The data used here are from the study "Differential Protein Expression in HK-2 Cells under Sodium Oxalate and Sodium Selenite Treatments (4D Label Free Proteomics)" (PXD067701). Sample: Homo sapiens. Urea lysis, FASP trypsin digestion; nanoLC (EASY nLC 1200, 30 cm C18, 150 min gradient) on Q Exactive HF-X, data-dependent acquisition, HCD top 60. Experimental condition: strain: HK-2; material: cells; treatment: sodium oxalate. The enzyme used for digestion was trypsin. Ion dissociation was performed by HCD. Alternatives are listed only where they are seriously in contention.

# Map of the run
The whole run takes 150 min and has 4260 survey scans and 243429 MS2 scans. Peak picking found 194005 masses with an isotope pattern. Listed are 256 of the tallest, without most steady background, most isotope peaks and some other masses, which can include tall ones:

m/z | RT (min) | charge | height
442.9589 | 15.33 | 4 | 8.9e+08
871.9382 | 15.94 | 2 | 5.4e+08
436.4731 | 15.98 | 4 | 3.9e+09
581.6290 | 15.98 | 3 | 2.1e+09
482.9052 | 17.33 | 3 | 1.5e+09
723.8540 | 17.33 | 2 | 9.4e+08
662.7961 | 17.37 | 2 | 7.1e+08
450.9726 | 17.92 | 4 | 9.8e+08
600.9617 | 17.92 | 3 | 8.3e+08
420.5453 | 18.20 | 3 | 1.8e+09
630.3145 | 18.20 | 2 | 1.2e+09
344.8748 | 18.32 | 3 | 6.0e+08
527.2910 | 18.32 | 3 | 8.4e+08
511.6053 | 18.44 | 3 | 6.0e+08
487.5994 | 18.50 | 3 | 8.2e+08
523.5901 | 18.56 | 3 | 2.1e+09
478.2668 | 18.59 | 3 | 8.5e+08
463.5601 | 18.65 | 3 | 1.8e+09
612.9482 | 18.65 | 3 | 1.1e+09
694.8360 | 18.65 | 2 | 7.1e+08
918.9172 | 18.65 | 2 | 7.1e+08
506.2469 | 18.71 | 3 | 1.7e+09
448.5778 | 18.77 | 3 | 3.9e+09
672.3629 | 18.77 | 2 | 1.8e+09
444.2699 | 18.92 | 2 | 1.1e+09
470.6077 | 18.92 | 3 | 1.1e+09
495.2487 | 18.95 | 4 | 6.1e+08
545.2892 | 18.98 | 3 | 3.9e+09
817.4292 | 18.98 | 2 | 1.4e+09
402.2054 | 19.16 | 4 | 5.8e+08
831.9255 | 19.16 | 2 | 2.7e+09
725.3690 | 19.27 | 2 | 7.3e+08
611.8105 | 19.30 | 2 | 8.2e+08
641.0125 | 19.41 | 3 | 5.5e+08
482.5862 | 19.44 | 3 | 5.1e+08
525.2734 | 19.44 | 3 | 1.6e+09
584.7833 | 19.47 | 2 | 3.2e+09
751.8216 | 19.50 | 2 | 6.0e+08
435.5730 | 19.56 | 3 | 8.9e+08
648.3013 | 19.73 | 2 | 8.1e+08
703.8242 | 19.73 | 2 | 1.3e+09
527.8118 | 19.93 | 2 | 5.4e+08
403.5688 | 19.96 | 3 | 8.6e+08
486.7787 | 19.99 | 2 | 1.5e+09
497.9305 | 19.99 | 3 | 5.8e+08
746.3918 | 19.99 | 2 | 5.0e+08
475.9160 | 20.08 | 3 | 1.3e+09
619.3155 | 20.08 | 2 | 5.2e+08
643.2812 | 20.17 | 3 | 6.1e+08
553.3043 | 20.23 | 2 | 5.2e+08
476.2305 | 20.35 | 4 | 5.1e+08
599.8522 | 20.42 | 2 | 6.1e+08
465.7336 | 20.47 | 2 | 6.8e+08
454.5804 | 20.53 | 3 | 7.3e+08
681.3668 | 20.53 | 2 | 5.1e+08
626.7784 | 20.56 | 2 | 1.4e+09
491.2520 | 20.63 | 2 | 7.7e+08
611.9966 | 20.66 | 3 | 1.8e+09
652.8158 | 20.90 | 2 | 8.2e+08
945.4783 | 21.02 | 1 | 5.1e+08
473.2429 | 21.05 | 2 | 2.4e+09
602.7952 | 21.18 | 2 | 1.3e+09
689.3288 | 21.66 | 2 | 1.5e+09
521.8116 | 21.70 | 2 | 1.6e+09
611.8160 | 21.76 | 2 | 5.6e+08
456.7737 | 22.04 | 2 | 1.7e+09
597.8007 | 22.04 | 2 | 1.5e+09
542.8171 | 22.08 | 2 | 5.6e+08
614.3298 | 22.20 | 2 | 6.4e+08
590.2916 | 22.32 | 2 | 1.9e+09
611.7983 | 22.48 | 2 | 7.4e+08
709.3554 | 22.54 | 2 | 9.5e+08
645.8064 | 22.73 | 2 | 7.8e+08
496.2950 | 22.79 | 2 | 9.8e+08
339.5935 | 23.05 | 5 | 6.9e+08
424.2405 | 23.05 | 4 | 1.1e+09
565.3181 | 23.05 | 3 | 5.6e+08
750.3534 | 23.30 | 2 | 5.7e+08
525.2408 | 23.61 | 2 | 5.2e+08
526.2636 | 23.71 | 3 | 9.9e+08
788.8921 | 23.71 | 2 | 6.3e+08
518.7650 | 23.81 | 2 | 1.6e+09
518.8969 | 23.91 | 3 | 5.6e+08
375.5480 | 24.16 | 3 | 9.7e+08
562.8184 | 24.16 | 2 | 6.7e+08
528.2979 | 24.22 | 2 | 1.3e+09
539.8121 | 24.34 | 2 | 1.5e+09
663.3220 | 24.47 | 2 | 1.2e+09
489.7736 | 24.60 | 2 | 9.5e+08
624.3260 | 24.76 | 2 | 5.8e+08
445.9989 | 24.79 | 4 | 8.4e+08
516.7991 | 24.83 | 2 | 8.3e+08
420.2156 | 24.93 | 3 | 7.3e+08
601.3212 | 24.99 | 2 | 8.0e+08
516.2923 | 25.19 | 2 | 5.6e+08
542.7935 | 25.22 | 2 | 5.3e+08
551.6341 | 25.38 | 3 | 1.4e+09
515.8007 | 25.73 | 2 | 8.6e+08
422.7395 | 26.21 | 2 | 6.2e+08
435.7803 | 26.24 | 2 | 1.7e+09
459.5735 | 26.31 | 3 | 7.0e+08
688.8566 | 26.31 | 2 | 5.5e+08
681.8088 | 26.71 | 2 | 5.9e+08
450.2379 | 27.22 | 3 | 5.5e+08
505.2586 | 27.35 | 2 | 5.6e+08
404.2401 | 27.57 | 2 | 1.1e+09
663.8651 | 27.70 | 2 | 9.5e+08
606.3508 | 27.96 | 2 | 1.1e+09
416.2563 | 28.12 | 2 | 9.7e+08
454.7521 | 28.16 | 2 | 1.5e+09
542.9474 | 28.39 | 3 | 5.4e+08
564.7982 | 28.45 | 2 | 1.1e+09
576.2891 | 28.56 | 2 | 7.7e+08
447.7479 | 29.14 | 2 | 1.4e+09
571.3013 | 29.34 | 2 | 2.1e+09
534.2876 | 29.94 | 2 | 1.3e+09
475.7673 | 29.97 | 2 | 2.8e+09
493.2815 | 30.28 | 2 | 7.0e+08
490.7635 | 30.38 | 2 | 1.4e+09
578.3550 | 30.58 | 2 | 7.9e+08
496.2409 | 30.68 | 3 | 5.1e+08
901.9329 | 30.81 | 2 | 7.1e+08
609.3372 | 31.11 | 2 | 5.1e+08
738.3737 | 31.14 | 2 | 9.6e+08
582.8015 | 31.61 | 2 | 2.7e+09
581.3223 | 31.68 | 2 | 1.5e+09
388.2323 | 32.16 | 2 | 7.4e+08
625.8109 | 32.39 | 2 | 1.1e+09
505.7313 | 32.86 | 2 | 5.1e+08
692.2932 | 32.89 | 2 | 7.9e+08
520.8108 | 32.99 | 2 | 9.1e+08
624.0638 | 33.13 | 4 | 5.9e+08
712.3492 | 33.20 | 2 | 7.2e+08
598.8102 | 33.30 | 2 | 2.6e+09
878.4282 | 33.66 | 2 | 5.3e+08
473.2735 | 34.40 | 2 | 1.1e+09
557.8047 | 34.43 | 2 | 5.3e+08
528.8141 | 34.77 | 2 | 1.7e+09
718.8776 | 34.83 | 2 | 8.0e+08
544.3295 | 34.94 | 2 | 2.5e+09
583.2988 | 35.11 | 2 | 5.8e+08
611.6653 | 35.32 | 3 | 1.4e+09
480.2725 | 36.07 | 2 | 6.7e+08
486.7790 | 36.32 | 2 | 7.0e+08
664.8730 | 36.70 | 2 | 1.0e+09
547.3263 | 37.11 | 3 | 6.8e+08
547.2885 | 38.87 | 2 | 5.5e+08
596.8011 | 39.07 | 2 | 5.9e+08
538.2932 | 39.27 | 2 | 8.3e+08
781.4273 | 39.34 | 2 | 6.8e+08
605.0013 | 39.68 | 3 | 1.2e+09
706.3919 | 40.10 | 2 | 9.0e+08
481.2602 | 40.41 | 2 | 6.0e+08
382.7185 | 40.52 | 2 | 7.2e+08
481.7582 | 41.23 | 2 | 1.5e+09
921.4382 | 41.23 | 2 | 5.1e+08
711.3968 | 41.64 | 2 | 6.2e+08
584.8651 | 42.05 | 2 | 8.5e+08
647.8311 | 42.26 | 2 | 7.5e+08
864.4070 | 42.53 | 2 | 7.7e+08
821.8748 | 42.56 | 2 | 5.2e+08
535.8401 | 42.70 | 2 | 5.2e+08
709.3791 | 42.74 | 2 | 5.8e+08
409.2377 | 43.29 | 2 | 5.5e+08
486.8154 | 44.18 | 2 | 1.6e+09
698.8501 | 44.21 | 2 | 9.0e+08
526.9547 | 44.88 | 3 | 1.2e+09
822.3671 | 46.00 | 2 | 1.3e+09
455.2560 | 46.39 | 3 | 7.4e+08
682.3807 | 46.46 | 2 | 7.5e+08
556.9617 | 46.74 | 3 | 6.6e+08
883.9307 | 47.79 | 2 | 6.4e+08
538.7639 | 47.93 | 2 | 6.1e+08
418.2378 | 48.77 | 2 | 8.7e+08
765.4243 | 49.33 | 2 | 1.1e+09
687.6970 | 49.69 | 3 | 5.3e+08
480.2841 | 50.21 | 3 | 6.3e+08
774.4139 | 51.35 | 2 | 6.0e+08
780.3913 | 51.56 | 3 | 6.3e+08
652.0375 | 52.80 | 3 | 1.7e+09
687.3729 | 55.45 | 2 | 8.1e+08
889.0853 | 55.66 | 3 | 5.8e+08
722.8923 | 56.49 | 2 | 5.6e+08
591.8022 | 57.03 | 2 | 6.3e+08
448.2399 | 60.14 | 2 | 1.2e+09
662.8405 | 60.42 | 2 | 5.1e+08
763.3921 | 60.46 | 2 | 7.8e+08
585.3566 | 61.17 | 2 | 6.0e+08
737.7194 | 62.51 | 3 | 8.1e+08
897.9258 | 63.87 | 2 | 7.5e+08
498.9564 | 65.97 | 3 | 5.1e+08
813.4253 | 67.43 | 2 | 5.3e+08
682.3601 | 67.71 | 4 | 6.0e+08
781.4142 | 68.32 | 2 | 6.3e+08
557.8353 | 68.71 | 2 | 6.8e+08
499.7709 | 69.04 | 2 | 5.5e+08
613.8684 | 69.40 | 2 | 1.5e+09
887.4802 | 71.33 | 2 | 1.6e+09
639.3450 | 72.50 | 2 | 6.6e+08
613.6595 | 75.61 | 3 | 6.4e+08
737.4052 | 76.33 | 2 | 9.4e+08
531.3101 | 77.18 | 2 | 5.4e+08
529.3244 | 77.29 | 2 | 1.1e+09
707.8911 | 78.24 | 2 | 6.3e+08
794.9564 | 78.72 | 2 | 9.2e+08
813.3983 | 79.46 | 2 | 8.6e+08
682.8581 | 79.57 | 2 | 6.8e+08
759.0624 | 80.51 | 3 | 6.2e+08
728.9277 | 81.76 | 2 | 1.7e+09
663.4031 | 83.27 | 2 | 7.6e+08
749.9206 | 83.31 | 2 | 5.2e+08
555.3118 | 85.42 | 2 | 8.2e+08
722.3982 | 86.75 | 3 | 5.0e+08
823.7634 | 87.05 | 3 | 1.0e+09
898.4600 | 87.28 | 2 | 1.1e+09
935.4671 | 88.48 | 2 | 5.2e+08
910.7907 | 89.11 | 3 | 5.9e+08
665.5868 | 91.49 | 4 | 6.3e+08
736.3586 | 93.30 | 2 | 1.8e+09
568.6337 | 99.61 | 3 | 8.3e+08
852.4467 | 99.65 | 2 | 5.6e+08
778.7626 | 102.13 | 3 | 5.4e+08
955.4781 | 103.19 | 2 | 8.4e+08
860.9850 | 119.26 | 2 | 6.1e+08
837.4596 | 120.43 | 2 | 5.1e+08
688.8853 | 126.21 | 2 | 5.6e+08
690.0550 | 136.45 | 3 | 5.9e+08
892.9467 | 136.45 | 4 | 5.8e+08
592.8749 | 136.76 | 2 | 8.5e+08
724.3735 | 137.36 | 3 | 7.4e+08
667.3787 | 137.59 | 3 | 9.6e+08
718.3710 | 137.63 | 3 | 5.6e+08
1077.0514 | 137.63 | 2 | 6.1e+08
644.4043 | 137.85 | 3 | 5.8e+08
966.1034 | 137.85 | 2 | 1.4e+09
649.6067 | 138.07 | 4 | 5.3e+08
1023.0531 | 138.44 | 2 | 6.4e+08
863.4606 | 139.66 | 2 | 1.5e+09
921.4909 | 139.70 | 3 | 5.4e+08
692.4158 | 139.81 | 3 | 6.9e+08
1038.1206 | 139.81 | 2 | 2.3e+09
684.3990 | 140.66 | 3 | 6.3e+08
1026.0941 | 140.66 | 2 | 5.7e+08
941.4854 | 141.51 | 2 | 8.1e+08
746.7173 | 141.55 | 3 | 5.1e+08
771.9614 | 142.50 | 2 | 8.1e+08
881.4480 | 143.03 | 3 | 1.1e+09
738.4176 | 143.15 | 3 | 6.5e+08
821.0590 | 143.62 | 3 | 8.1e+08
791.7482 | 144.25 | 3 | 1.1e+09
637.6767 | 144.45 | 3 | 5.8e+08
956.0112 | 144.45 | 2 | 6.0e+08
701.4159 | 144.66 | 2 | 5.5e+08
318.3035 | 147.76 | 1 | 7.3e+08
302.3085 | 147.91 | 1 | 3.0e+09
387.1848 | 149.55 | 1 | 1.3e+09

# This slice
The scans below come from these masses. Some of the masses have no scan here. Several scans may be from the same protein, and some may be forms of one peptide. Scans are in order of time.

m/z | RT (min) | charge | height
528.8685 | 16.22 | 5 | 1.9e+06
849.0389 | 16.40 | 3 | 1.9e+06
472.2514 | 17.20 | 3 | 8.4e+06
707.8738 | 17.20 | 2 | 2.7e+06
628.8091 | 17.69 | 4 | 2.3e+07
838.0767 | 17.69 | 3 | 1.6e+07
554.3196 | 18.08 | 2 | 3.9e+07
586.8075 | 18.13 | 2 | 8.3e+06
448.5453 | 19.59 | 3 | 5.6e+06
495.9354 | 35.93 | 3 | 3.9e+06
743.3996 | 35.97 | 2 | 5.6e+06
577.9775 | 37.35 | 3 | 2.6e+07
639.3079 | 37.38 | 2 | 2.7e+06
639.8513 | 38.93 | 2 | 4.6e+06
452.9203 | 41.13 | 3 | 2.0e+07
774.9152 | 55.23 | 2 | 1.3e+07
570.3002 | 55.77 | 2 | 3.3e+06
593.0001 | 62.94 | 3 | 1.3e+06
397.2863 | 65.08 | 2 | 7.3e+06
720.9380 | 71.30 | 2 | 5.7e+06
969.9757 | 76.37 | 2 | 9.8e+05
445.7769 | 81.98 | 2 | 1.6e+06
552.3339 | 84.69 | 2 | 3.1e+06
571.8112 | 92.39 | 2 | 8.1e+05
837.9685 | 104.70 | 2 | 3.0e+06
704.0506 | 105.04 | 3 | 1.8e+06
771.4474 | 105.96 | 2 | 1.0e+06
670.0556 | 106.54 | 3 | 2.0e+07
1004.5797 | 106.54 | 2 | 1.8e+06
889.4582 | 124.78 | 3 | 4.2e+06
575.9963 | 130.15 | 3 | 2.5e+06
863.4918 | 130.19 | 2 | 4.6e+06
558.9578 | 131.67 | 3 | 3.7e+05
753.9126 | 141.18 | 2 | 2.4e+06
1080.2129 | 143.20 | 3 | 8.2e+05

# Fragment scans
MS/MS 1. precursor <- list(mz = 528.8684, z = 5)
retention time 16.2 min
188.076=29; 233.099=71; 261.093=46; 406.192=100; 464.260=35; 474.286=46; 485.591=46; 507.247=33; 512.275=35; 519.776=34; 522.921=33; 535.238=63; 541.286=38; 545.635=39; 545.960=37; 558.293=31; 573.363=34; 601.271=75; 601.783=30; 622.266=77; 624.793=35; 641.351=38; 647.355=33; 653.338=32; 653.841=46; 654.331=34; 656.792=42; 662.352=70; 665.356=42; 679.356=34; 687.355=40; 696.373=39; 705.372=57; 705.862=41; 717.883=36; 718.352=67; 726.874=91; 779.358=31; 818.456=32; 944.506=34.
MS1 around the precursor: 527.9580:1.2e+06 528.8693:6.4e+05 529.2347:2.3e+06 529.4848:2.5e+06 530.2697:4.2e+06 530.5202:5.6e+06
Fragment matches: 406.192 y3+ +AC(cam)R, 535.238 y4+ +E, 622.266 y5+ +S
Peptide: KENSGAAEKPVTIHATPEGTSEAC(cam)R
Confidence: 0.60

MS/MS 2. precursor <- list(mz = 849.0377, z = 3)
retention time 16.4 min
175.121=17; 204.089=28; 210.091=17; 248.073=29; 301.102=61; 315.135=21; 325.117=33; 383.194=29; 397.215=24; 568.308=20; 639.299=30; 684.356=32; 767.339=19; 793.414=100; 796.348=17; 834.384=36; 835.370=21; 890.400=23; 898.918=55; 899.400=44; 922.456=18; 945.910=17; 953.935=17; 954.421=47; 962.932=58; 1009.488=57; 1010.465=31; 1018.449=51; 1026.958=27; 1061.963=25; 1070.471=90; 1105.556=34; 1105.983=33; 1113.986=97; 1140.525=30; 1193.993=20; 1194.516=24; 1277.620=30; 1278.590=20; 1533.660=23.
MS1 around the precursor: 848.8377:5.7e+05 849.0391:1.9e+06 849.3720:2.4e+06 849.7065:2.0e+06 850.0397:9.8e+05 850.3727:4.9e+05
Fragment matches: 175.121 y1+ +R, 568.308 y4+ +HQQ, 793.414 y6+ +PQ, 397.215 y6++, 922.456 y7+ +E, 1009.488 y8+ +S, 1140.525 y9+ +M, 639.299 y10++ +H, 834.384 y13++ +FQD, 962.932 y15++ +QE, 1026.958 y16++ +Q, 1070.471 y17++ +S, 1113.986 y18++ +S, 1193.993 y19++ +C(cam), 890.400 y14-NH3++, 953.935 y15-H2O++, 954.421 y15-NH3++, 1018.449 y16-NH3++, 1061.963 y17-NH3++, 301.102 b3-H2O+, 248.073 internal SC(cam)
Peptide: ASC(cam)SSQQEFQDHMSEPQHQQR
Confidence: 0.99

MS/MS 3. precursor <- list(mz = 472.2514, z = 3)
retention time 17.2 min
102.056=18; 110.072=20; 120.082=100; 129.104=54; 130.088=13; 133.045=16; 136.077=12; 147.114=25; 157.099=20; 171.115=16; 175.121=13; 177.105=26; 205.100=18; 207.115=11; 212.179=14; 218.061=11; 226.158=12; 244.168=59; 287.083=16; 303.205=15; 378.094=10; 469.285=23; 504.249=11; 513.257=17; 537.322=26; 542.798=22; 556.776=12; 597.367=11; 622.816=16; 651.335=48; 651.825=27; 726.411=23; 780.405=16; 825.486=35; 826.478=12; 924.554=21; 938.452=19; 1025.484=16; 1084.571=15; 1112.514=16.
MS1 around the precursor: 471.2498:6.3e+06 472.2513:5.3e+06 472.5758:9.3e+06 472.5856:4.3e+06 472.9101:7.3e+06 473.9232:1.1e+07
Fragment matches: 147.114 y1+ +K, 244.168 y2+ +P, 469.285 y4+ +PQ, 597.367 y5+ +K, 726.411 y6+ +E, 825.486 y7+ +V, 924.554 y8+ +V, 1084.571 y9+ +C(cam), 542.798 y9++, 622.816 y10++ +C(cam), 651.335 y11++ +G, 171.115 b2+ +LG, 129.104 y1-H2O+, 130.088 y1-NH3+, 226.158 y2-H2O+, 1025.484 b9-H2O+, 513.257 b9-H2O++, 378.094 internal GC(cam)C(cam), 102.056 immonium E, 133.045 immonium C(cam)
Peptide: LGC(cam)C(cam)VVEKPQPK
Confidence: 0.99

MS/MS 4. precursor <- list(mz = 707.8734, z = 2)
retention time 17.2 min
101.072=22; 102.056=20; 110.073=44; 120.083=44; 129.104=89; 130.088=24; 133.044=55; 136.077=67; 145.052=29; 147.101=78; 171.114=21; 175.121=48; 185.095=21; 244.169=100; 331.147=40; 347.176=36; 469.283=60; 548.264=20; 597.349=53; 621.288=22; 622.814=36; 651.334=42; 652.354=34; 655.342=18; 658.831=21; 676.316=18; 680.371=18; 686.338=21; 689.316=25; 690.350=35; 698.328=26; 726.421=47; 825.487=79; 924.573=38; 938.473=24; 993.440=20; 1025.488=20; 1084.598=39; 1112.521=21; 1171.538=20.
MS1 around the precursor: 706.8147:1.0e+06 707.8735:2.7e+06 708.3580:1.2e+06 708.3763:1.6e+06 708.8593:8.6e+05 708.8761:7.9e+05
The same neutral mass as scan 3, in a different charge state and at about the same time. The peaks in common include scan 3's b2+, y2+, y4+, y6+, y7+, y8+, y10++ and y11++.
Fragment matches: 244.169 y2+ +PK, 469.283 y4+ +PQ, 726.421 y6+ +EK, 825.487 y7+ +V, 924.573 y8+ +V, 1084.598 y9+ +C(cam), 622.814 y10++ +C(cam), 651.334 y11++ +G, 171.114 b2+ +LG, 331.147 b3+ +C(cam), 689.316 b6+ +C(cam)VV, 129.104 y1-H2O+, 130.088 y1-NH3+, 1025.488 b9-H2O+, 101.072 immonium Q, 102.056 immonium E, 133.044 immonium C(cam)
Peptide: LGC(cam)C(cam)VVEKPQPK
Confidence: 0.99

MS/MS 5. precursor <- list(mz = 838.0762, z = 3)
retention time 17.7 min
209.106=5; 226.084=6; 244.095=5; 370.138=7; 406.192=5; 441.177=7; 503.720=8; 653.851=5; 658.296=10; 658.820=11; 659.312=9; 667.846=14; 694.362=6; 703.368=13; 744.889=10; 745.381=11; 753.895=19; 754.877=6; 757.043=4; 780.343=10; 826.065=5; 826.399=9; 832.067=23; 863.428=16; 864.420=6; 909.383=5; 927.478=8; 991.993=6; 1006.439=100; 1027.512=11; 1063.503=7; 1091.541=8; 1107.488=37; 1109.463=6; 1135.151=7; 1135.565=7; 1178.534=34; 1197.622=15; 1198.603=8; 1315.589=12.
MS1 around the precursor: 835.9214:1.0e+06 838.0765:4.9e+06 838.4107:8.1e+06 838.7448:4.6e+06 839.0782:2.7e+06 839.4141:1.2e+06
Fragment matches: 406.192 y3+ +AC(cam)R, 780.343 y7+, 909.383 y8+ +E, 1006.439 y9+ +P, 503.720 y9++, 1107.488 y10+ +T, 1178.534 y11+ +A, 1315.589 y12+ +H, 658.296 y12++, 863.428 y16++, 927.478 y17++ +K, 991.993 y18++ +E, 1027.512 y19++ +A, 1091.541 y21++ +GA, 757.043 y22+++ +S, 244.095 b2+ +EN, 1197.622 b12+, 667.846 b13++ +H, 703.368 b14++ +A, 753.895 b15++ +T, 226.084 b2-H2O+, 370.138 b4-H2O+, 441.177 b5-H2O+, 694.362 b14-H2O++, 744.889 b15-H2O++, 745.381 b15-NH3++, 832.067 precursor-H2O+++, 209.106 internal HA
Peptide: ENSGAAEKPVTIHATPEGTSEAC(cam)R
Confidence: 0.99

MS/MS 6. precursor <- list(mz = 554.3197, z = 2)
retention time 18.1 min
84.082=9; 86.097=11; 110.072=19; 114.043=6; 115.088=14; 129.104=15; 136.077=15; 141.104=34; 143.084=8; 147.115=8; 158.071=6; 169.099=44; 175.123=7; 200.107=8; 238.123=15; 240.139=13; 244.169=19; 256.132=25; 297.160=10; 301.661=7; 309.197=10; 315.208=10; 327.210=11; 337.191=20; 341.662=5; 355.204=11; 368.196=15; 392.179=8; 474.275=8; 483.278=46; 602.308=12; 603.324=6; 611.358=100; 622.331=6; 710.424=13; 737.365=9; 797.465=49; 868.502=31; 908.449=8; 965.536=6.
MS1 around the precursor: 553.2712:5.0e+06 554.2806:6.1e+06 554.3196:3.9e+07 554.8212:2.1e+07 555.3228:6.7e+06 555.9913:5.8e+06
Fragment matches: 147.115 y1+ +K, 244.169 y2+ +P, 315.208 y3+ +A, 611.358 y6+ +PAQ, 710.424 y7+ +V, 797.465 y8+ +S, 868.502 y9+ +A, 483.278 y10++ +P, 143.084 b2+ +AA, 240.139 b3+ +P, 129.104 y1-H2O+, 474.275 y10-H2O++, 115.088 a2+, 141.104 internal AP-CO, 169.099 internal AP, 200.107 internal AQ, 238.123 internal PAS-H2O, 256.132 internal PAS, 297.160 internal PAQ, 355.204 internal PASV, 368.196 internal PAQA, 84.082 immonium K-NH3
Peptide: AAPASVPAQAPK
Confidence: 0.99

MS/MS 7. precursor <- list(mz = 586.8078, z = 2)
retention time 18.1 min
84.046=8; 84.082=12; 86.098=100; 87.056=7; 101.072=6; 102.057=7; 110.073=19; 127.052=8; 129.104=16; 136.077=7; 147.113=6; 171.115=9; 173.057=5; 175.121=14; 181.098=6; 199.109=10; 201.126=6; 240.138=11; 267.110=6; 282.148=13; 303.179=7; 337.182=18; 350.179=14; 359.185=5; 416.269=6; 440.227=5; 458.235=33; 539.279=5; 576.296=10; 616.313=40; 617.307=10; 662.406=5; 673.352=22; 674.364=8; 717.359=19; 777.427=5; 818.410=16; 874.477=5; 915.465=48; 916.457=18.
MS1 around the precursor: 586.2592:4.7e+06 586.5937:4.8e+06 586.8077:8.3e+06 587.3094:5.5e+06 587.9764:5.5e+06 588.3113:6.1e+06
Fragment matches: 175.121 y1+ +R, 303.179 y2+ +Q, 616.313 y5+ +PSE, 717.359 y6+ +T, 359.185 y6++, 818.410 y7+ +T, 915.465 y8+ +P, 458.235 y8++, 350.179 y6-H2O++, 127.052 b2-H2O+, 240.138 b3-H2O+, 171.115 internal PT-CO, 181.098 internal PT-H2O, 199.109 internal PT, 201.126 internal SL, 84.046 immonium E-H2O, 86.098 immonium L/I, 101.072 immonium Q, 102.057 immonium E
Peptide: GSLPTTPSEQR
Confidence: 0.99

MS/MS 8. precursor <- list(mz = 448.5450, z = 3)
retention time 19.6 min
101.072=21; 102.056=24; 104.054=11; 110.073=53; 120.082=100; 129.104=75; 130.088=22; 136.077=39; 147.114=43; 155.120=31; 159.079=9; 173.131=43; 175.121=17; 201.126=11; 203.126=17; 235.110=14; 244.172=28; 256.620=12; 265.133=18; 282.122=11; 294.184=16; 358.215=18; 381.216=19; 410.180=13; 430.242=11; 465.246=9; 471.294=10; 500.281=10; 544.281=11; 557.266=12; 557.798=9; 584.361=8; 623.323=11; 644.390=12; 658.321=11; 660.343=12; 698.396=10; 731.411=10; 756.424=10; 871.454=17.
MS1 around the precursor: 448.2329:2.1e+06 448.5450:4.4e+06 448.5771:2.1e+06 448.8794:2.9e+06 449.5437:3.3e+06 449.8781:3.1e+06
Fragment matches: 147.114 y1+ +K, 294.184 y2+ +F, 381.216 y3+ +S, 544.281 y4+ +Y, 658.321 y5+ +N, 282.122 b3+ +SGH, 410.180 b4+ +Q, 129.104 y1-H2O+, 130.088 y1-NH3+, 235.110 internal SF, 101.072 immonium Q, 102.056 immonium E, 110.073 immonium H, 120.082 immonium F, 136.077 immonium Y
Peptide: SGHQFENYSFK
Confidence: 0.99

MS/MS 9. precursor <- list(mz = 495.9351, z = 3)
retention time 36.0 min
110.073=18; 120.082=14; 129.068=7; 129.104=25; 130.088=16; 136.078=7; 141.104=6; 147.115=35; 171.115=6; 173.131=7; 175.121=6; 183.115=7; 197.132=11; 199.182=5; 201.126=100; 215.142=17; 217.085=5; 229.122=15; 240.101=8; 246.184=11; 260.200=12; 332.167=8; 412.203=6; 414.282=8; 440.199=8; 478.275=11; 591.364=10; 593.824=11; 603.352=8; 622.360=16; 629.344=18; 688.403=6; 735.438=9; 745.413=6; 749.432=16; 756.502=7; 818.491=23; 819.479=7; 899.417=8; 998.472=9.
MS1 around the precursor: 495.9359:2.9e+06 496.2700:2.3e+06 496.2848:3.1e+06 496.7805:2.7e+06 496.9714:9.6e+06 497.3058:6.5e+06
Fragment matches: 147.115 y1+ +K, 260.200 y2+ +L, 818.491 y7+, 478.275 y8++ +H, 593.824 y11++ +SGS, 629.344 y12++ +A, 229.122 b2+ +DI, 129.104 y1-H2O+, 130.088 y1-NH3+, 201.126 a2+, 332.167 internal PFS, 110.073 immonium H, 120.082 immonium F
Peptide: DIASGSHPFSQVLK
Confidence: 0.90

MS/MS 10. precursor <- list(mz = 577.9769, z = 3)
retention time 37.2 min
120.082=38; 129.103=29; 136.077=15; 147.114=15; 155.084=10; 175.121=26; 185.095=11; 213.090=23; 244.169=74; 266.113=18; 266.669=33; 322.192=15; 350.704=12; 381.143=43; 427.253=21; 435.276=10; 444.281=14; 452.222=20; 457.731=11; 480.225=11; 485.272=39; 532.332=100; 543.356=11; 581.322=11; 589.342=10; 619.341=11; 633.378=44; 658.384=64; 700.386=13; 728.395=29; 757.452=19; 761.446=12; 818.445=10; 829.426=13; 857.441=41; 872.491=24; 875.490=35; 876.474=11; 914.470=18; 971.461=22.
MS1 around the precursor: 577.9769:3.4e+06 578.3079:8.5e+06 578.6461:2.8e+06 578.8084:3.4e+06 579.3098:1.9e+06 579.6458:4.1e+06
Fragment matches: no assignments
Peptide: unassigned

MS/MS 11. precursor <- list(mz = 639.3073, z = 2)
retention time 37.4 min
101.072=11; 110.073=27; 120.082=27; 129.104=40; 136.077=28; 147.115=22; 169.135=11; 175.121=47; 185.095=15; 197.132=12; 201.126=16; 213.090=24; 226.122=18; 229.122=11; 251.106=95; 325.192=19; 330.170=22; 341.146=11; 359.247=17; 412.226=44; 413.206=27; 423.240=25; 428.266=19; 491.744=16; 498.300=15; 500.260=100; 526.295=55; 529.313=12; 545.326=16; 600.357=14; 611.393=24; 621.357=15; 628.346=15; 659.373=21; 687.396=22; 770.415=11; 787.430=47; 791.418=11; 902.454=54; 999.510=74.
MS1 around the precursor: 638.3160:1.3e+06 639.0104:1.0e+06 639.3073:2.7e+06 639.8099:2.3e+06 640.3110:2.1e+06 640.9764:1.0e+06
Fragment matches: 175.121 y1+ +R, 359.247 y3+ +AI, 545.326 y4+ +W, 659.373 y5+ +N, 787.430 y6+ +Q, 902.454 y7+ +D, 999.510 y8+ +P, 500.260 y8++, 491.744 y8-NH3++, 251.106 a2+, 185.095 internal PD-CO, 213.090 internal PD, 101.072 immonium Q, 136.077 immonium Y
Peptide: DYPDQNWAIR
Confidence: 0.99

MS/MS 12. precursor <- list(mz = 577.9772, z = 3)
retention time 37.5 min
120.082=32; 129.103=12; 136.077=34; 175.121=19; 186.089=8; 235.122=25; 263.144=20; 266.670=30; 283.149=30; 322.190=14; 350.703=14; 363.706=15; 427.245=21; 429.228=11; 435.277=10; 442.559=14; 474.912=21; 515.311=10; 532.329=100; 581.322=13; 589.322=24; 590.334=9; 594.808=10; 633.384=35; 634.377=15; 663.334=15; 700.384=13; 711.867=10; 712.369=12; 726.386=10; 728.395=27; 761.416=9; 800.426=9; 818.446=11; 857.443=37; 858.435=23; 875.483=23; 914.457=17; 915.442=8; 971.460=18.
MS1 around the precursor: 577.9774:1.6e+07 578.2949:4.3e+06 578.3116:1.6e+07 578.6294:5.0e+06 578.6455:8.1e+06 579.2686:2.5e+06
Fragment matches: 175.121 y1+ +R, 761.416 y6+, 594.808 y10++, 186.089 b2+ +NA, 728.395 b8+, 971.460 b10+ +QN(deam), 858.435 y7-H2O+, 800.426 y15-H2O++
Peptide: NALSSALAQN(deam)TDLKER
Confidence: 0.25
Other candidates: NALSSALAQ(deam)NTDLKER (0.10)

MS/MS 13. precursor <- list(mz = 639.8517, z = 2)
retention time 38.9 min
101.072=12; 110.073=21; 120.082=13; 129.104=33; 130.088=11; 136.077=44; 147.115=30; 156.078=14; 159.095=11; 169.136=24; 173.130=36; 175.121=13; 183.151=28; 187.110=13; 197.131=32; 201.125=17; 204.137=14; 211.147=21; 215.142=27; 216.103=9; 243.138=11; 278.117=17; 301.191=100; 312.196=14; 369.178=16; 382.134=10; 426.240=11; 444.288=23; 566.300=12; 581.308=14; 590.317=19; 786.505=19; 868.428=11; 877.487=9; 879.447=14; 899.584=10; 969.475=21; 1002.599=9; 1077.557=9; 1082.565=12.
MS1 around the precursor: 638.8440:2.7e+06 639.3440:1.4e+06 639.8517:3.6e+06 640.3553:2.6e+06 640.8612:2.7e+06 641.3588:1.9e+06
Fragment matches: 147.115 y1+ +K, 204.137 y2+ +G, 301.191 y3+ +P, 868.428 y8+, 969.475 y9+ +T, 1082.565 y10+ +L, 590.317 y11++ +P, 197.131 b2+ +VP, 879.447 b8+, 129.104 y1-H2O+, 130.088 y1-NH3+, 187.110 y2-NH3+, 581.308 y11-H2O++, 169.136 a2+, 183.151 internal PL-CO, 211.147 internal PL, 215.142 internal LT, 312.196 internal PLT, 136.077 immonium Y
Peptide: VPLTSSMYVPGK
Confidence: 0.99

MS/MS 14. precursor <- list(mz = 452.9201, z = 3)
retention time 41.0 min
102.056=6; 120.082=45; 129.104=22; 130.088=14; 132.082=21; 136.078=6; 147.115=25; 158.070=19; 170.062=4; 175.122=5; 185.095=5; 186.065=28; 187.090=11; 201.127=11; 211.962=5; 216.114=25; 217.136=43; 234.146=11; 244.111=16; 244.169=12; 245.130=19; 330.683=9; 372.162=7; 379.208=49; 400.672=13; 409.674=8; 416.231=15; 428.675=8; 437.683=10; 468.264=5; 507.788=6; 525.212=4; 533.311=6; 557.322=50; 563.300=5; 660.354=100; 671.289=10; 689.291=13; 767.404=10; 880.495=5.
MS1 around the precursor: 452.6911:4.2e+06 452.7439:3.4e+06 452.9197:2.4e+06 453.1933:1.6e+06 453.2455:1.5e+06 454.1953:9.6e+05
Fragment matches: 147.115 y1+ +K, 234.146 y2+ +S, 507.788 y9++, 557.322 y10++ +V, 244.111 b2+ +GW, 129.104 y1-H2O+, 130.088 y1-NH3+, 216.114 a2+, 468.264 internal VRPD, 102.056 immonium E
Peptide: GWVRPDLGELSK
Confidence: 0.80

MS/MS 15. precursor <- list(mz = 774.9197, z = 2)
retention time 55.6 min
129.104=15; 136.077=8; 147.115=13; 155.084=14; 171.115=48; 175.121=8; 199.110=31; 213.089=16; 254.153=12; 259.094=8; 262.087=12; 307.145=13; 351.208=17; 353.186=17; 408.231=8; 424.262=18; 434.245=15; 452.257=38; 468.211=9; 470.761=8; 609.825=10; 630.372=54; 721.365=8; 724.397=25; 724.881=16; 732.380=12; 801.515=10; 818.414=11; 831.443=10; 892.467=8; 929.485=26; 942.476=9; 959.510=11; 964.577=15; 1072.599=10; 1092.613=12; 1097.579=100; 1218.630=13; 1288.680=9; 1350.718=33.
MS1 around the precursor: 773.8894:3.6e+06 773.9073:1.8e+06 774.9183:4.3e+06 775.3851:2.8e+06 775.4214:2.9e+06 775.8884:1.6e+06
Fragment matches: 147.115 y1+ +K, 307.145 y2+ +C(cam), 630.372 y5+ +PLL, 929.485 y8+ +PSD, 1097.579 y10+ +PA, 1350.718 y13+ +PGV, 724.397 y14++ +P, 199.110 b2+ +TP, 353.186 b4+ +PG, 452.257 b5+ +V, 129.104 y1-H2O+, 434.245 b5-H2O+, 171.115 a2+, 424.262 a5+, 155.084 internal PG, 213.089 internal DP, 254.153 internal PGV, 351.208 internal PPGV, 468.211 internal PAPSD
Peptide: TPPGVPAPSDPLLC(cam)K
Confidence: 0.99

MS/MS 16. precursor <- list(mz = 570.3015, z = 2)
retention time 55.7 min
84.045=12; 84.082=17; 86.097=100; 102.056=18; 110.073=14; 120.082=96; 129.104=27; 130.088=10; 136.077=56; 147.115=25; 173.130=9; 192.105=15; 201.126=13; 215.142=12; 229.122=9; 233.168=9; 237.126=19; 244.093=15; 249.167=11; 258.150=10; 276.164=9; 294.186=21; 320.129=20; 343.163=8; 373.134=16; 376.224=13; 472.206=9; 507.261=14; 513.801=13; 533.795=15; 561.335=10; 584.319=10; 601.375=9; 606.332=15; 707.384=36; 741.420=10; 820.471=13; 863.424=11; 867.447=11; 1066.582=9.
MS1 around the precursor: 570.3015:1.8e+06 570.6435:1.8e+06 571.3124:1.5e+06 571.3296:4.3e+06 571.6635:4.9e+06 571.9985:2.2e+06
Fragment matches: 147.115 y1+ +K, 376.224 y3+ +TQ, 507.261 y4+ +M, 606.332 y5+ +V, 707.384 y6+ +T, 820.471 y7+ +L, 320.129 b3+ +GDF, 129.104 y1-H2O+, 130.088 y1-NH3+, 258.150 y2-NH3+, 173.130 internal TV-CO, 201.126 internal TV, 215.142 internal LT, 84.045 immonium Q-NH3, 84.082 immonium K-NH3, 86.097 immonium L/I, 120.082 immonium F
Peptide: GDFLTVMTQK
Confidence: 0.99

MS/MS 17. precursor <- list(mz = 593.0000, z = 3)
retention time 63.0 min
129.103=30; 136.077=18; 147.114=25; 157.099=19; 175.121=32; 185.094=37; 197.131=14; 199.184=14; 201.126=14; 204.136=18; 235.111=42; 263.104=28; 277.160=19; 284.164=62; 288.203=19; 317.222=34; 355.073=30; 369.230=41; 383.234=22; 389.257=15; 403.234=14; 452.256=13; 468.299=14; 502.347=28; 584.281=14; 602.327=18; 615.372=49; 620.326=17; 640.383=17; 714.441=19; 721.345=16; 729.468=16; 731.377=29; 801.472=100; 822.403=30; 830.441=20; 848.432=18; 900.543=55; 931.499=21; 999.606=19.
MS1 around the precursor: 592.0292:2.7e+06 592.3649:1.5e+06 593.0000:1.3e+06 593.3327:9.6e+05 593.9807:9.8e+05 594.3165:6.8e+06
Fragment matches: 175.121 y1+ +R, 389.257 y3+ +LT, 502.347 y4+ +L, 729.468 y6+ +NL, 620.326 b6+, 848.432 b8+ +VE, 830.441 b8-H2O+
Peptide: HPNITGVEAENLLLTR
Confidence: 0.70

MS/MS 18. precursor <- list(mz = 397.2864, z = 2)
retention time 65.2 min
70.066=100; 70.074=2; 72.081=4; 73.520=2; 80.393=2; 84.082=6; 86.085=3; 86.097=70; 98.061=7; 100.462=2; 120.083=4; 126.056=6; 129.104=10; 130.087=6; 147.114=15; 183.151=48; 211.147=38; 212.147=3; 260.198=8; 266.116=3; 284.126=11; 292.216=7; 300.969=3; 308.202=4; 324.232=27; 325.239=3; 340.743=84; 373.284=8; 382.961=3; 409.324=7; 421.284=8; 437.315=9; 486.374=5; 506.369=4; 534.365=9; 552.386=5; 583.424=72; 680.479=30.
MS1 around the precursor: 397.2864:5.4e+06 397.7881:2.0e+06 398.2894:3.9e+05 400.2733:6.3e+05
Fragment matches: 147.114 y1+ +K, 260.198 y2+ +L, 373.284 y3+ +L, 486.374 y4+ +L, 583.424 y5+ +P, 292.216 y5++, 680.479 y6+ +P, 340.743 y6++, 211.147 b2+ +LP, 308.202 b3+ +P, 421.284 b4+ +L, 534.365 b5+ +L, 129.104 y1-H2O+, 130.087 y1-NH3+, 183.151 a2+, 324.232 internal PLL, 437.315 internal PLLL, 70.066 immonium P, 84.082 immonium K-NH3, 86.097 immonium L/I
Peptide: LPPLLLK
Confidence: 0.99

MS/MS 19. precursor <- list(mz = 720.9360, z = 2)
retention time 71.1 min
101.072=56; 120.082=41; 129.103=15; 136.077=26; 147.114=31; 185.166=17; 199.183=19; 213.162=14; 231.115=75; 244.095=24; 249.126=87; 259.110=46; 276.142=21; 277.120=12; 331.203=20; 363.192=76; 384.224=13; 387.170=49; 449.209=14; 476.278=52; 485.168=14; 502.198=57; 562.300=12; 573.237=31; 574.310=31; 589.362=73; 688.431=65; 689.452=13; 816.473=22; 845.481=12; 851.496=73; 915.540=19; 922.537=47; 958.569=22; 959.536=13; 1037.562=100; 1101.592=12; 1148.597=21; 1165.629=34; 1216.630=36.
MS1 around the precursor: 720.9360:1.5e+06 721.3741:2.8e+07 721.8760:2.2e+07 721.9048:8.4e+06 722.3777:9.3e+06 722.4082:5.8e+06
Fragment matches: 147.114 y1+ +K, 845.481 y7+, 958.569 y8+ +L, 384.224 b4+, 129.103 y1-H2O+, 101.072 immonium Q
Peptide: VVNAVLTQIDQIK
Confidence: 0.90

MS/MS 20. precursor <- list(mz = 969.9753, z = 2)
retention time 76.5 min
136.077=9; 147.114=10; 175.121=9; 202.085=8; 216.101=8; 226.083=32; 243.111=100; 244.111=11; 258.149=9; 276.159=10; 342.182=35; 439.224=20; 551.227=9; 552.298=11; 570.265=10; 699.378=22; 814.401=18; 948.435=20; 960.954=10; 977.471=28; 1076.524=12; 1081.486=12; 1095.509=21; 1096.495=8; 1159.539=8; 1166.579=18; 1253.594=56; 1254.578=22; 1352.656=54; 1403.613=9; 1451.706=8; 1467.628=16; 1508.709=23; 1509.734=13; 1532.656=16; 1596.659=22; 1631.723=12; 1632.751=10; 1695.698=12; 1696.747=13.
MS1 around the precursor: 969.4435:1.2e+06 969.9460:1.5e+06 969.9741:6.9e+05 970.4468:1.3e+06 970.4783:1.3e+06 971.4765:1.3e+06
Fragment matches: 175.121 y1+ +R, 948.435 y8+, 1095.509 y9+ +F, 1253.594 y11+ +SA, 1352.656 y12+ +V, 1451.706 y13+ +V, 1508.709 y14+ +G, 202.085 b2+ +SN, 960.954 precursor-H2O++, 258.149 internal VSA
Peptide: SNTQGVVSAFSTMMSVHR
Confidence: 0.90

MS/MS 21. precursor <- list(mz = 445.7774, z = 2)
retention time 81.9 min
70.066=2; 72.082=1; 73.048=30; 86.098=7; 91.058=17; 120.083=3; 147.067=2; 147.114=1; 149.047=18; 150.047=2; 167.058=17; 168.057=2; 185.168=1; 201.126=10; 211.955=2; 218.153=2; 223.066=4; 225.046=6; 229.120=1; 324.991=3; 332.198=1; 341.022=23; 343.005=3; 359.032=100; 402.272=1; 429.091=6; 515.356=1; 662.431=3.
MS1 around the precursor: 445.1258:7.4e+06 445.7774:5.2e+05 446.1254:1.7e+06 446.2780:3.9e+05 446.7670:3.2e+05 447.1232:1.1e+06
Fragment matches: 147.114 y1+ +K, 218.153 y2+ +A, 402.272 y4+ +AI, 515.356 y5+ +L, 662.431 y6+ +F, 229.120 b2+ +DL, 201.126 a2+, 86.098 immonium L/I, 120.083 immonium F
Peptide: DLFLAIAK
Confidence: 0.85

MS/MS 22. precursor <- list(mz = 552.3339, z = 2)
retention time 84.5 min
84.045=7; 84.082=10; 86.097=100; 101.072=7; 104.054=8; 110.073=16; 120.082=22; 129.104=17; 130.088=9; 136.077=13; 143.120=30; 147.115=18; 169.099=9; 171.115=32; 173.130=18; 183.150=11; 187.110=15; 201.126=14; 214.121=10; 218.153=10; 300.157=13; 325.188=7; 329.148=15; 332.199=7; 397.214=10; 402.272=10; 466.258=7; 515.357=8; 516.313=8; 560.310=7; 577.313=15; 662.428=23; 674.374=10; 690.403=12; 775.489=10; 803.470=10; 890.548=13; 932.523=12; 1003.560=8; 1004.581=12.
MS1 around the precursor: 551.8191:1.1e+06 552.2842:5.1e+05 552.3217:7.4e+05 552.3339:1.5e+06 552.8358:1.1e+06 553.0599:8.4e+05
Compared with scan 21, the neutral mass is about 213.11 Da heavier. Recurring here: scan 21's y1+, y2+, y4+, y5+ and y6+.
Fragment matches: 147.115 y1+ +K, 218.153 y2+ +A, 402.272 y4+ +AI, 515.357 y5+ +L, 662.428 y6+ +F, 890.548 y8+ +DL, 1004.581 y9+ +N, 214.121 b2+ +VN, 329.148 b3+ +D, 129.104 y1-H2O+, 130.088 y1-NH3+, 201.126 y2-NH3+, 332.199 internal FLA, 84.082 immonium K-NH3, 86.097 immonium L/I, 120.082 immonium F
Peptide: VNDLFLAIAK
Confidence: 0.99

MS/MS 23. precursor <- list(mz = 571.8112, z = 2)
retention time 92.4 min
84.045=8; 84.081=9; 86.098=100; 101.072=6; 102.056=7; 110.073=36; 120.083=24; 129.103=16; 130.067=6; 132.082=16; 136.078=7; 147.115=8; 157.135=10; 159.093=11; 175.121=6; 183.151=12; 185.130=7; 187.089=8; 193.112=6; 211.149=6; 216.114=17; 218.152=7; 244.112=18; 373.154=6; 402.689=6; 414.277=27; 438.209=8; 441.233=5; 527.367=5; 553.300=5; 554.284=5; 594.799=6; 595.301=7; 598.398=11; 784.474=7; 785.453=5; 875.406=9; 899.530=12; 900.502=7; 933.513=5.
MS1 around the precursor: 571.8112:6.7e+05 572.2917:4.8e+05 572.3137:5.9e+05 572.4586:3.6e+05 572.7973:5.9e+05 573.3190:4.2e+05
Fragment matches: 147.115 y1+ +K, 218.152 y2+ +A, 414.277 y4+ +PV, 527.367 y5+ +L, 598.398 y6+ +A, 784.474 y7+ +W, 244.112 b2+ +GW, 129.103 y1-H2O+, 216.114 a2+, 157.135 internal AL-CO, 183.151 internal LP-CO, 185.130 internal AL, 211.149 internal LP, 373.154 internal DWA, 84.081 immonium K-NH3, 86.098 immonium L/I, 159.093 immonium W
Peptide: GWDWALPVAK
Confidence: 0.99

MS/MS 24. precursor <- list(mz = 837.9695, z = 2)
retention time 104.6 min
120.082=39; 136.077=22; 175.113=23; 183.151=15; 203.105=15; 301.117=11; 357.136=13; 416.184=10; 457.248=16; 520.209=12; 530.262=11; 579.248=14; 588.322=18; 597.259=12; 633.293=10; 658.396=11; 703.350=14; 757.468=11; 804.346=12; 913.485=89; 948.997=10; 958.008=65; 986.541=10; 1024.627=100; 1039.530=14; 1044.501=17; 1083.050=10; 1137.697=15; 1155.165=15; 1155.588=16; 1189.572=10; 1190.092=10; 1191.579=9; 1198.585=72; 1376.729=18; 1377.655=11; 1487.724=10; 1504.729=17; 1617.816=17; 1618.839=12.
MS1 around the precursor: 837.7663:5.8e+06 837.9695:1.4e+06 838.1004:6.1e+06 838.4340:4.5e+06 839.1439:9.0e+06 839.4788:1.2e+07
Fragment matches: 658.396 y6+, 757.468 y7+ +V, 1024.627 y10+ +PGI, 1137.697 y11+ +L, 357.136 b4-H2O+, 520.209 b5-H2O+, 633.293 b6-H2O+, 136.077 immonium Y
Peptide: DGTTYLPGIVGLNNIK
Confidence: 0.85

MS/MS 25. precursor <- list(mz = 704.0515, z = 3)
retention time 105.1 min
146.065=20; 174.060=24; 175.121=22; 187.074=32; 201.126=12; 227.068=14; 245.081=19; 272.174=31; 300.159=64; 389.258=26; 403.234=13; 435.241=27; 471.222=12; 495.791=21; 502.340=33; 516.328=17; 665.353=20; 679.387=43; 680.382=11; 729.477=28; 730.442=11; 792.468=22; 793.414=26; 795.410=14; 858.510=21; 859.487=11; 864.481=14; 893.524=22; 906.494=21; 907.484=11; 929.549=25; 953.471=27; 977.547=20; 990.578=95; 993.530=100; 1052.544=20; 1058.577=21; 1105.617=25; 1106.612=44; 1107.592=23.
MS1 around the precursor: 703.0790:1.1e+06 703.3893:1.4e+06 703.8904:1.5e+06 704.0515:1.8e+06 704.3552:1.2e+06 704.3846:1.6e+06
Fragment matches: 175.121 y1+ +R, 389.258 y3+ +LT, 502.340 y4+ +L, 729.477 y6+ +NL, 858.510 y7+ +E, 929.549 y8+ +A, 1058.577 y9+ +E, 471.222 b3+ +WFH, 795.410 b6+ +PNI, 953.471 b8+ +TG, 1052.544 b9+ +V
Peptide: WFHPNITGVEAENLLLTR
Confidence: 0.90

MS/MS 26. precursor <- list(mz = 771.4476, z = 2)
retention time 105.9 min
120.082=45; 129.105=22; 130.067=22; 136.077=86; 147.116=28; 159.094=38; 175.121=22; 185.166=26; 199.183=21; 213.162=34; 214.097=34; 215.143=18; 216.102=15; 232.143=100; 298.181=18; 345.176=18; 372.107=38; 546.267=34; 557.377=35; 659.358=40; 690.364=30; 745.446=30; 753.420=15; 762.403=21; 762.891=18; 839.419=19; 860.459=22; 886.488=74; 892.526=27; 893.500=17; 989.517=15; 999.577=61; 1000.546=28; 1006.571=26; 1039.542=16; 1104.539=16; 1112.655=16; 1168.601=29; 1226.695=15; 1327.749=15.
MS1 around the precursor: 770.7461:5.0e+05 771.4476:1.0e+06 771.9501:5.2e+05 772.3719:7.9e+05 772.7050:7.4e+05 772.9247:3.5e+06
Fragment matches: 175.121 y1+ +R, 232.143 y2+ +G, 546.267 y5+ +AEN, 659.358 y6+ +L, 886.488 y8+ +NL, 999.577 y9+ +I, 1112.655 y10+ +L, 1226.695 y11+ +N, 1327.749 y12+ +T, 215.143 b2+ +LT, 298.181 b3-H2O+, 753.420 b7-NH3+
Peptide: LTTNLINLLAENGR
Confidence: 0.99

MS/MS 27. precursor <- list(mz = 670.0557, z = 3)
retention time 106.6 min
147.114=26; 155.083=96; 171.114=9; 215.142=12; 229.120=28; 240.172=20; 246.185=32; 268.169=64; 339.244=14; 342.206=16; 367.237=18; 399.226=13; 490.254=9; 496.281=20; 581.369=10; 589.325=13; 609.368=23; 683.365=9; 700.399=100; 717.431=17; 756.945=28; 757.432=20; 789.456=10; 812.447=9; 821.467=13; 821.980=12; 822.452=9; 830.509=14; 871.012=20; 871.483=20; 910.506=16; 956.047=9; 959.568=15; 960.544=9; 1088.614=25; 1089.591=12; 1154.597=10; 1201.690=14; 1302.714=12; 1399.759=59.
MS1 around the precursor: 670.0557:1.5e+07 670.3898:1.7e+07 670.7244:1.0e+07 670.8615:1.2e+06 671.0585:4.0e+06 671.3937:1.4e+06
Fragment matches: 147.114 y1+ +K, 246.185 y2+ +V, 490.254 y4+ +DE, 589.325 y5+ +V, 717.431 y6+ +K, 830.509 y7+ +L, 959.568 y8+ +E, 1088.614 y9+ +E, 1201.690 y10+ +L, 1302.714 y11+ +T, 1399.759 y12+ +P, 700.399 y12++, 756.945 y13++ +L, 821.467 y14++ +E, 871.012 y15++ +V, 956.047 y17++ +GI, 155.083 b2+ +PG, 268.169 b3+ +I, 367.237 b4+ +V, 496.281 b5+ +E, 609.368 b6+ +L, 812.447 y14-H2O++, 789.456 b8-H2O+, 240.172 a3+, 339.244 a4+, 581.369 a6+, 171.114 internal GI, 215.142 internal TL, 229.120 internal VE, 342.206 internal IVE, 399.226 internal GIVE, 683.365 internal PTLEEL
Peptide: PGIVELPTLEELKVDEVK
Confidence: 0.99

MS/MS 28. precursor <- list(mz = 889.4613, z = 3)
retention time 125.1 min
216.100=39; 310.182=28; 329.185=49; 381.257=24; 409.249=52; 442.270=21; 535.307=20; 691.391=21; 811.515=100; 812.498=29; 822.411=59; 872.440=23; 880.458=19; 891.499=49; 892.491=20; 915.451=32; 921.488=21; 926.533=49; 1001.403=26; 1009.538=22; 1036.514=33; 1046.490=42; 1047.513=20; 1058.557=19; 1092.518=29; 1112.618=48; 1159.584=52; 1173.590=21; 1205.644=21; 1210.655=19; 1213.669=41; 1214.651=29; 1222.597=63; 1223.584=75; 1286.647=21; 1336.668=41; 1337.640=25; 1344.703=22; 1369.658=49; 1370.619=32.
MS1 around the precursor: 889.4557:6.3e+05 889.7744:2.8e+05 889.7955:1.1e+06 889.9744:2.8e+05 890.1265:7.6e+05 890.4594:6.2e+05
Fragment matches: 811.515 y8+, 926.533 y9+ +D, 1112.618 y10+ +W, 1213.669 y11+ +T, 1344.703 y12+ +M, 915.451 b9+, 1046.490 b10+ +M, 1159.584 b11+ +L, 442.270 y4-NH3+
Peptide: SEVKPTASDMLYMTWDPALAQIAK
Confidence: 0.90

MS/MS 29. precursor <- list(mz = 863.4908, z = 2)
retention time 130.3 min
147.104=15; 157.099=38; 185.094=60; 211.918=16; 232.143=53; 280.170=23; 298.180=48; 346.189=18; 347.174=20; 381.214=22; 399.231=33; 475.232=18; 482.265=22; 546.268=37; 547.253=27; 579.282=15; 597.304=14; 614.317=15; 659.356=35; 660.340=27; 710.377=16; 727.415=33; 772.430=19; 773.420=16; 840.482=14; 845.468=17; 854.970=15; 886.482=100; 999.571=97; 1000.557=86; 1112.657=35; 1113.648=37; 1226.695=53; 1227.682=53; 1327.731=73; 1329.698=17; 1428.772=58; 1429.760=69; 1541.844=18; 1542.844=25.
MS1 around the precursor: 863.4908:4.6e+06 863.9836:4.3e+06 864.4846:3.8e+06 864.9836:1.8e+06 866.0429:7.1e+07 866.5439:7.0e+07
Relative to scan 26, the neutral mass is about 184.09 Da heavier. Shared peaks include scan 26's y2+, y5+, y6+, y8+, y9+, y10+, y11+ and y12+. Shifted by that mass: scan 26's b2+ to 399.231 (b4+ here).
Fragment matches: 232.143 y2+ +GR, 346.189 y3+ +N, 475.232 y4+ +E, 546.268 y5+ +A, 659.356 y6+ +L, 772.430 y7+ +L, 886.482 y8+ +N, 999.571 y9+ +I, 1112.657 y10+ +L, 1226.695 y11+ +N, 1327.731 y12+ +T, 1428.772 y13+ +T, 1541.844 y14+ +L, 185.094 b2+ +SP, 298.180 b3+ +L, 399.231 b4+ +T, 614.317 b6+ +TN, 727.415 b7+ +L, 840.482 b8+ +I, 280.170 b3-H2O+, 381.214 b4-H2O+, 482.265 b5-H2O+, 597.304 b6-NH3+, 710.377 b7-NH3+, 157.099 a2+, 854.970 precursor-NH3++, 1542.844 y14+ 13C
Peptide: SPLTTNLINLLAENGR
Confidence: 0.99

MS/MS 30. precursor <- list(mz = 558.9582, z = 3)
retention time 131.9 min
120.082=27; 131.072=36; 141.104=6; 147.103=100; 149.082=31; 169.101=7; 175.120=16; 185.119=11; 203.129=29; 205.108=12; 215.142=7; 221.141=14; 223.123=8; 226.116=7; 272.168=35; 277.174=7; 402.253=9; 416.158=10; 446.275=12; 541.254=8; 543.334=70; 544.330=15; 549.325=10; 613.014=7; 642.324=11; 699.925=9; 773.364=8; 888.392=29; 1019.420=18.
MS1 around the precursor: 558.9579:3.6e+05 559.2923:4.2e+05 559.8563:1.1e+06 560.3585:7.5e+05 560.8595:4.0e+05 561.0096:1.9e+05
Fragment matches: 175.120 y1+ +R, 446.275 y4+ +AIS, 543.334 y5+ +P, 272.168 y5++, 416.158 b3+ +DYH, 642.324 b5+ +LI, 773.364 b6+ +M, 888.392 b7+ +D, 1019.420 b8+ +M
Peptide: DYHLIMDMIPAISR
Confidence: 0.99

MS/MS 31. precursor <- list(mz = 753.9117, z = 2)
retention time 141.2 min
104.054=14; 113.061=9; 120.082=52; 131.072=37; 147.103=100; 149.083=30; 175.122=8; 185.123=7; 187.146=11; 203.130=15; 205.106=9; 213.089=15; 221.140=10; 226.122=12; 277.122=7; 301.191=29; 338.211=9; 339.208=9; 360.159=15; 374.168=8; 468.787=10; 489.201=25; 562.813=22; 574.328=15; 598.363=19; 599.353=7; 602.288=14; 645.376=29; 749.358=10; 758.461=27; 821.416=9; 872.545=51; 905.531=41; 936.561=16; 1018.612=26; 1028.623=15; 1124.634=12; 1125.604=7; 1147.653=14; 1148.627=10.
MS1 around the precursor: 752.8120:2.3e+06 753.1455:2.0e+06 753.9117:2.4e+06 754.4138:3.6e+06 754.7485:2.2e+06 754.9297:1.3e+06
Fragment matches: 175.122 y1+ +R, 645.376 y6+, 758.461 y7+ +I, 905.531 y8+ +F, 1018.612 y9+ +L, 1147.653 y10+ +E, 213.089 b2+ +DP, 360.159 b3+ +F, 489.201 b4+ +E, 602.288 b5+ +L, 749.358 b6+ +F, 120.082 immonium F
Peptide: DPFELFIAATNIR
Confidence: 0.99

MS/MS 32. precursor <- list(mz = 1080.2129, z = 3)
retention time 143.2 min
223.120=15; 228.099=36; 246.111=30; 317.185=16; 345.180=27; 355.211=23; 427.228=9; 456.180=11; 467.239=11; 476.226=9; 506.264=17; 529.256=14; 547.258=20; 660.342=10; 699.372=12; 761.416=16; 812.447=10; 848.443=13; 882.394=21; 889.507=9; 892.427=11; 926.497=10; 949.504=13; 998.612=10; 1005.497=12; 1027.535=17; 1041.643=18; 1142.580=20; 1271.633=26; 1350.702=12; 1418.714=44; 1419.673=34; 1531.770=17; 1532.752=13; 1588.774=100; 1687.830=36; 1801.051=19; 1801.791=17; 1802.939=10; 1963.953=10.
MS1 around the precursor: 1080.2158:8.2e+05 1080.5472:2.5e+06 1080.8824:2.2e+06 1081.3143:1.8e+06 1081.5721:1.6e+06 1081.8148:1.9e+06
Fragment matches: 355.211 y3+ +HAK, 699.372 y6+ +C(cam)AI, 812.447 y7+ +L, 926.497 y8+ +N, 1027.535 y9+ +T, 1142.580 y10+ +D, 1271.633 y11+ +E, 1531.770 y13+ +LF, 1588.774 y14+ +G, 1687.830 y15+ +V, 1532.752 y28++, 246.111 b3+ +SSA, 345.180 b4+ +V, 476.226 b5+ +M, 547.258 b6+ +A, 660.342 b7+ +L, 228.099 b3-H2O+, 529.256 b6-H2O+, 1802.939 b18-H2O+, 317.185 a4+
Peptide: SSAVMALQEASEAYLVGLFEDTNLC(cam)AIHAK
Confidence: 0.99

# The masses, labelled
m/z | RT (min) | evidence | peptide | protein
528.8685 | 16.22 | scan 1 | KENSGAAEKPVTIHATPEGTSEAC(cam)R (uncertain) | IGF2BP2, if the peptide is right
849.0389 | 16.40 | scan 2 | ASC(cam)SSQQEFQDHMSEPQHQQR | CIZ1
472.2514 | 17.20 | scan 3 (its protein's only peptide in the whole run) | LGC(cam)C(cam)VVEKPQPK | CDC42SE1 (rests on one peptide)
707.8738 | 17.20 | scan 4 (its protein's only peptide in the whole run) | LGC(cam)C(cam)VVEKPQPK | CDC42SE1 (rests on one peptide)
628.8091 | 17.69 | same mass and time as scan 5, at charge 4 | ENSGAAEKPVTIHATPEGTSEAC(cam)R | IGF2BP2
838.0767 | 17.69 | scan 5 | ENSGAAEKPVTIHATPEGTSEAC(cam)R | IGF2BP2
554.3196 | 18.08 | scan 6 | AAPASVPAQAPK | RPL29
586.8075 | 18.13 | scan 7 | GSLPTTPSEQR | STX7
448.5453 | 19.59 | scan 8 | SGHQFENYSFK | IGF2BP2
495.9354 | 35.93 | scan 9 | DIASGSHPFSQVLK | NDUFS1
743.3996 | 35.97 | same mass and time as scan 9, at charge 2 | DIASGSHPFSQVLK | NDUFS1
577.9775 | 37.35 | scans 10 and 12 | NALSSALAQN(deam)TDLKER (only a guess) | OSBPL3, if the peptide is right
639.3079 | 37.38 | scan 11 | DYPDQNWAIR | IGF2BP2
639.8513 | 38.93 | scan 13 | VPLTSSMYVPGK | PFDN5
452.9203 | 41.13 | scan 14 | GWVRPDLGELSK (uncertain) | NDUFA8, if the peptide is right
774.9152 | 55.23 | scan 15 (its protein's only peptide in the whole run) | TPPGVPAPSDPLLC(cam)K | RBMS2 (rests on one peptide)
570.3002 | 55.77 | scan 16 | GDFLTVMTQK | CETN2
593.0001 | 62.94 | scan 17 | HPNITGVEAENLLLTR (uncertain) | PTPN11, if the peptide is right
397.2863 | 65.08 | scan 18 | LPPLLLK | NAT10
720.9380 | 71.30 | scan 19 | VVNAVLTQIDQIK | TRIP13
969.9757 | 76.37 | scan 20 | SNTQGVVSAFSTMMSVHR | ATP5PO
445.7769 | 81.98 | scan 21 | DLFLAIAK | RAB5B
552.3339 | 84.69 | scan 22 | VNDLFLAIAK | RAB5B
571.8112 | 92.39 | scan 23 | GWDWALPVAK | TMEM161A
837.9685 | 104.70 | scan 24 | DGTTYLPGIVGLNNIK | USP39
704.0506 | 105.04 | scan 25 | WFHPNITGVEAENLLLTR | PTPN11
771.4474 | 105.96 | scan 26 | LTTNLINLLAENGR | ATP5PO
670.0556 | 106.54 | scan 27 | PGIVELPTLEELKVDEVK | NDUFA8
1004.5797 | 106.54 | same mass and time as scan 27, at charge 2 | PGIVELPTLEELKVDEVK | NDUFA8
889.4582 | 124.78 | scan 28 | SEVKPTASDMLYMTWDPALAQIAK | GLIPR1
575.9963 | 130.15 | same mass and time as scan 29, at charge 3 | SPLTTNLINLLAENGR | ATP5PO
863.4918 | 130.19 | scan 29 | SPLTTNLINLLAENGR | ATP5PO
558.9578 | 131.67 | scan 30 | DYHLIMDMIPAISR | NAT10
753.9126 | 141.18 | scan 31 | DPFELFIAATNIR | NAT10
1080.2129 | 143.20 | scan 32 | SSAVMALQEASEAYLVGLFEDTNLC(cam)AIHAK | H3C15

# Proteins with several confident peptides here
- Scans 5, 8 and 11: 3 peptides of Insulin-like growth factor 2 mRNA-binding protein 2 (IGF2BP2, Q9Y6M1). These scans cover residues 44-53, 141-151 and 233-256 of its 599 residues. Scan 1 may belong here too.
- Scans 18, 30 and 31: 3 peptides of RNA cytidine acetyltransferase (NAT10, Q9H0A0). These scans cover residues 91-103, 691-697 and 834-847 of its 1025 residues.
- Scans 20, 26 and 29: 3 peptides of ATP synthase peripheral stalk subunit OSCP, mitochondrial (ATP5PO, P48047). These scans cover residues 102-117 and 119-136 of its 213 residues.
- Scans 21 and 22: 2 peptides of Ras-related protein Rab-5B (RAB5B, P61020). These scans cover residues 170-179 of its 215 residues.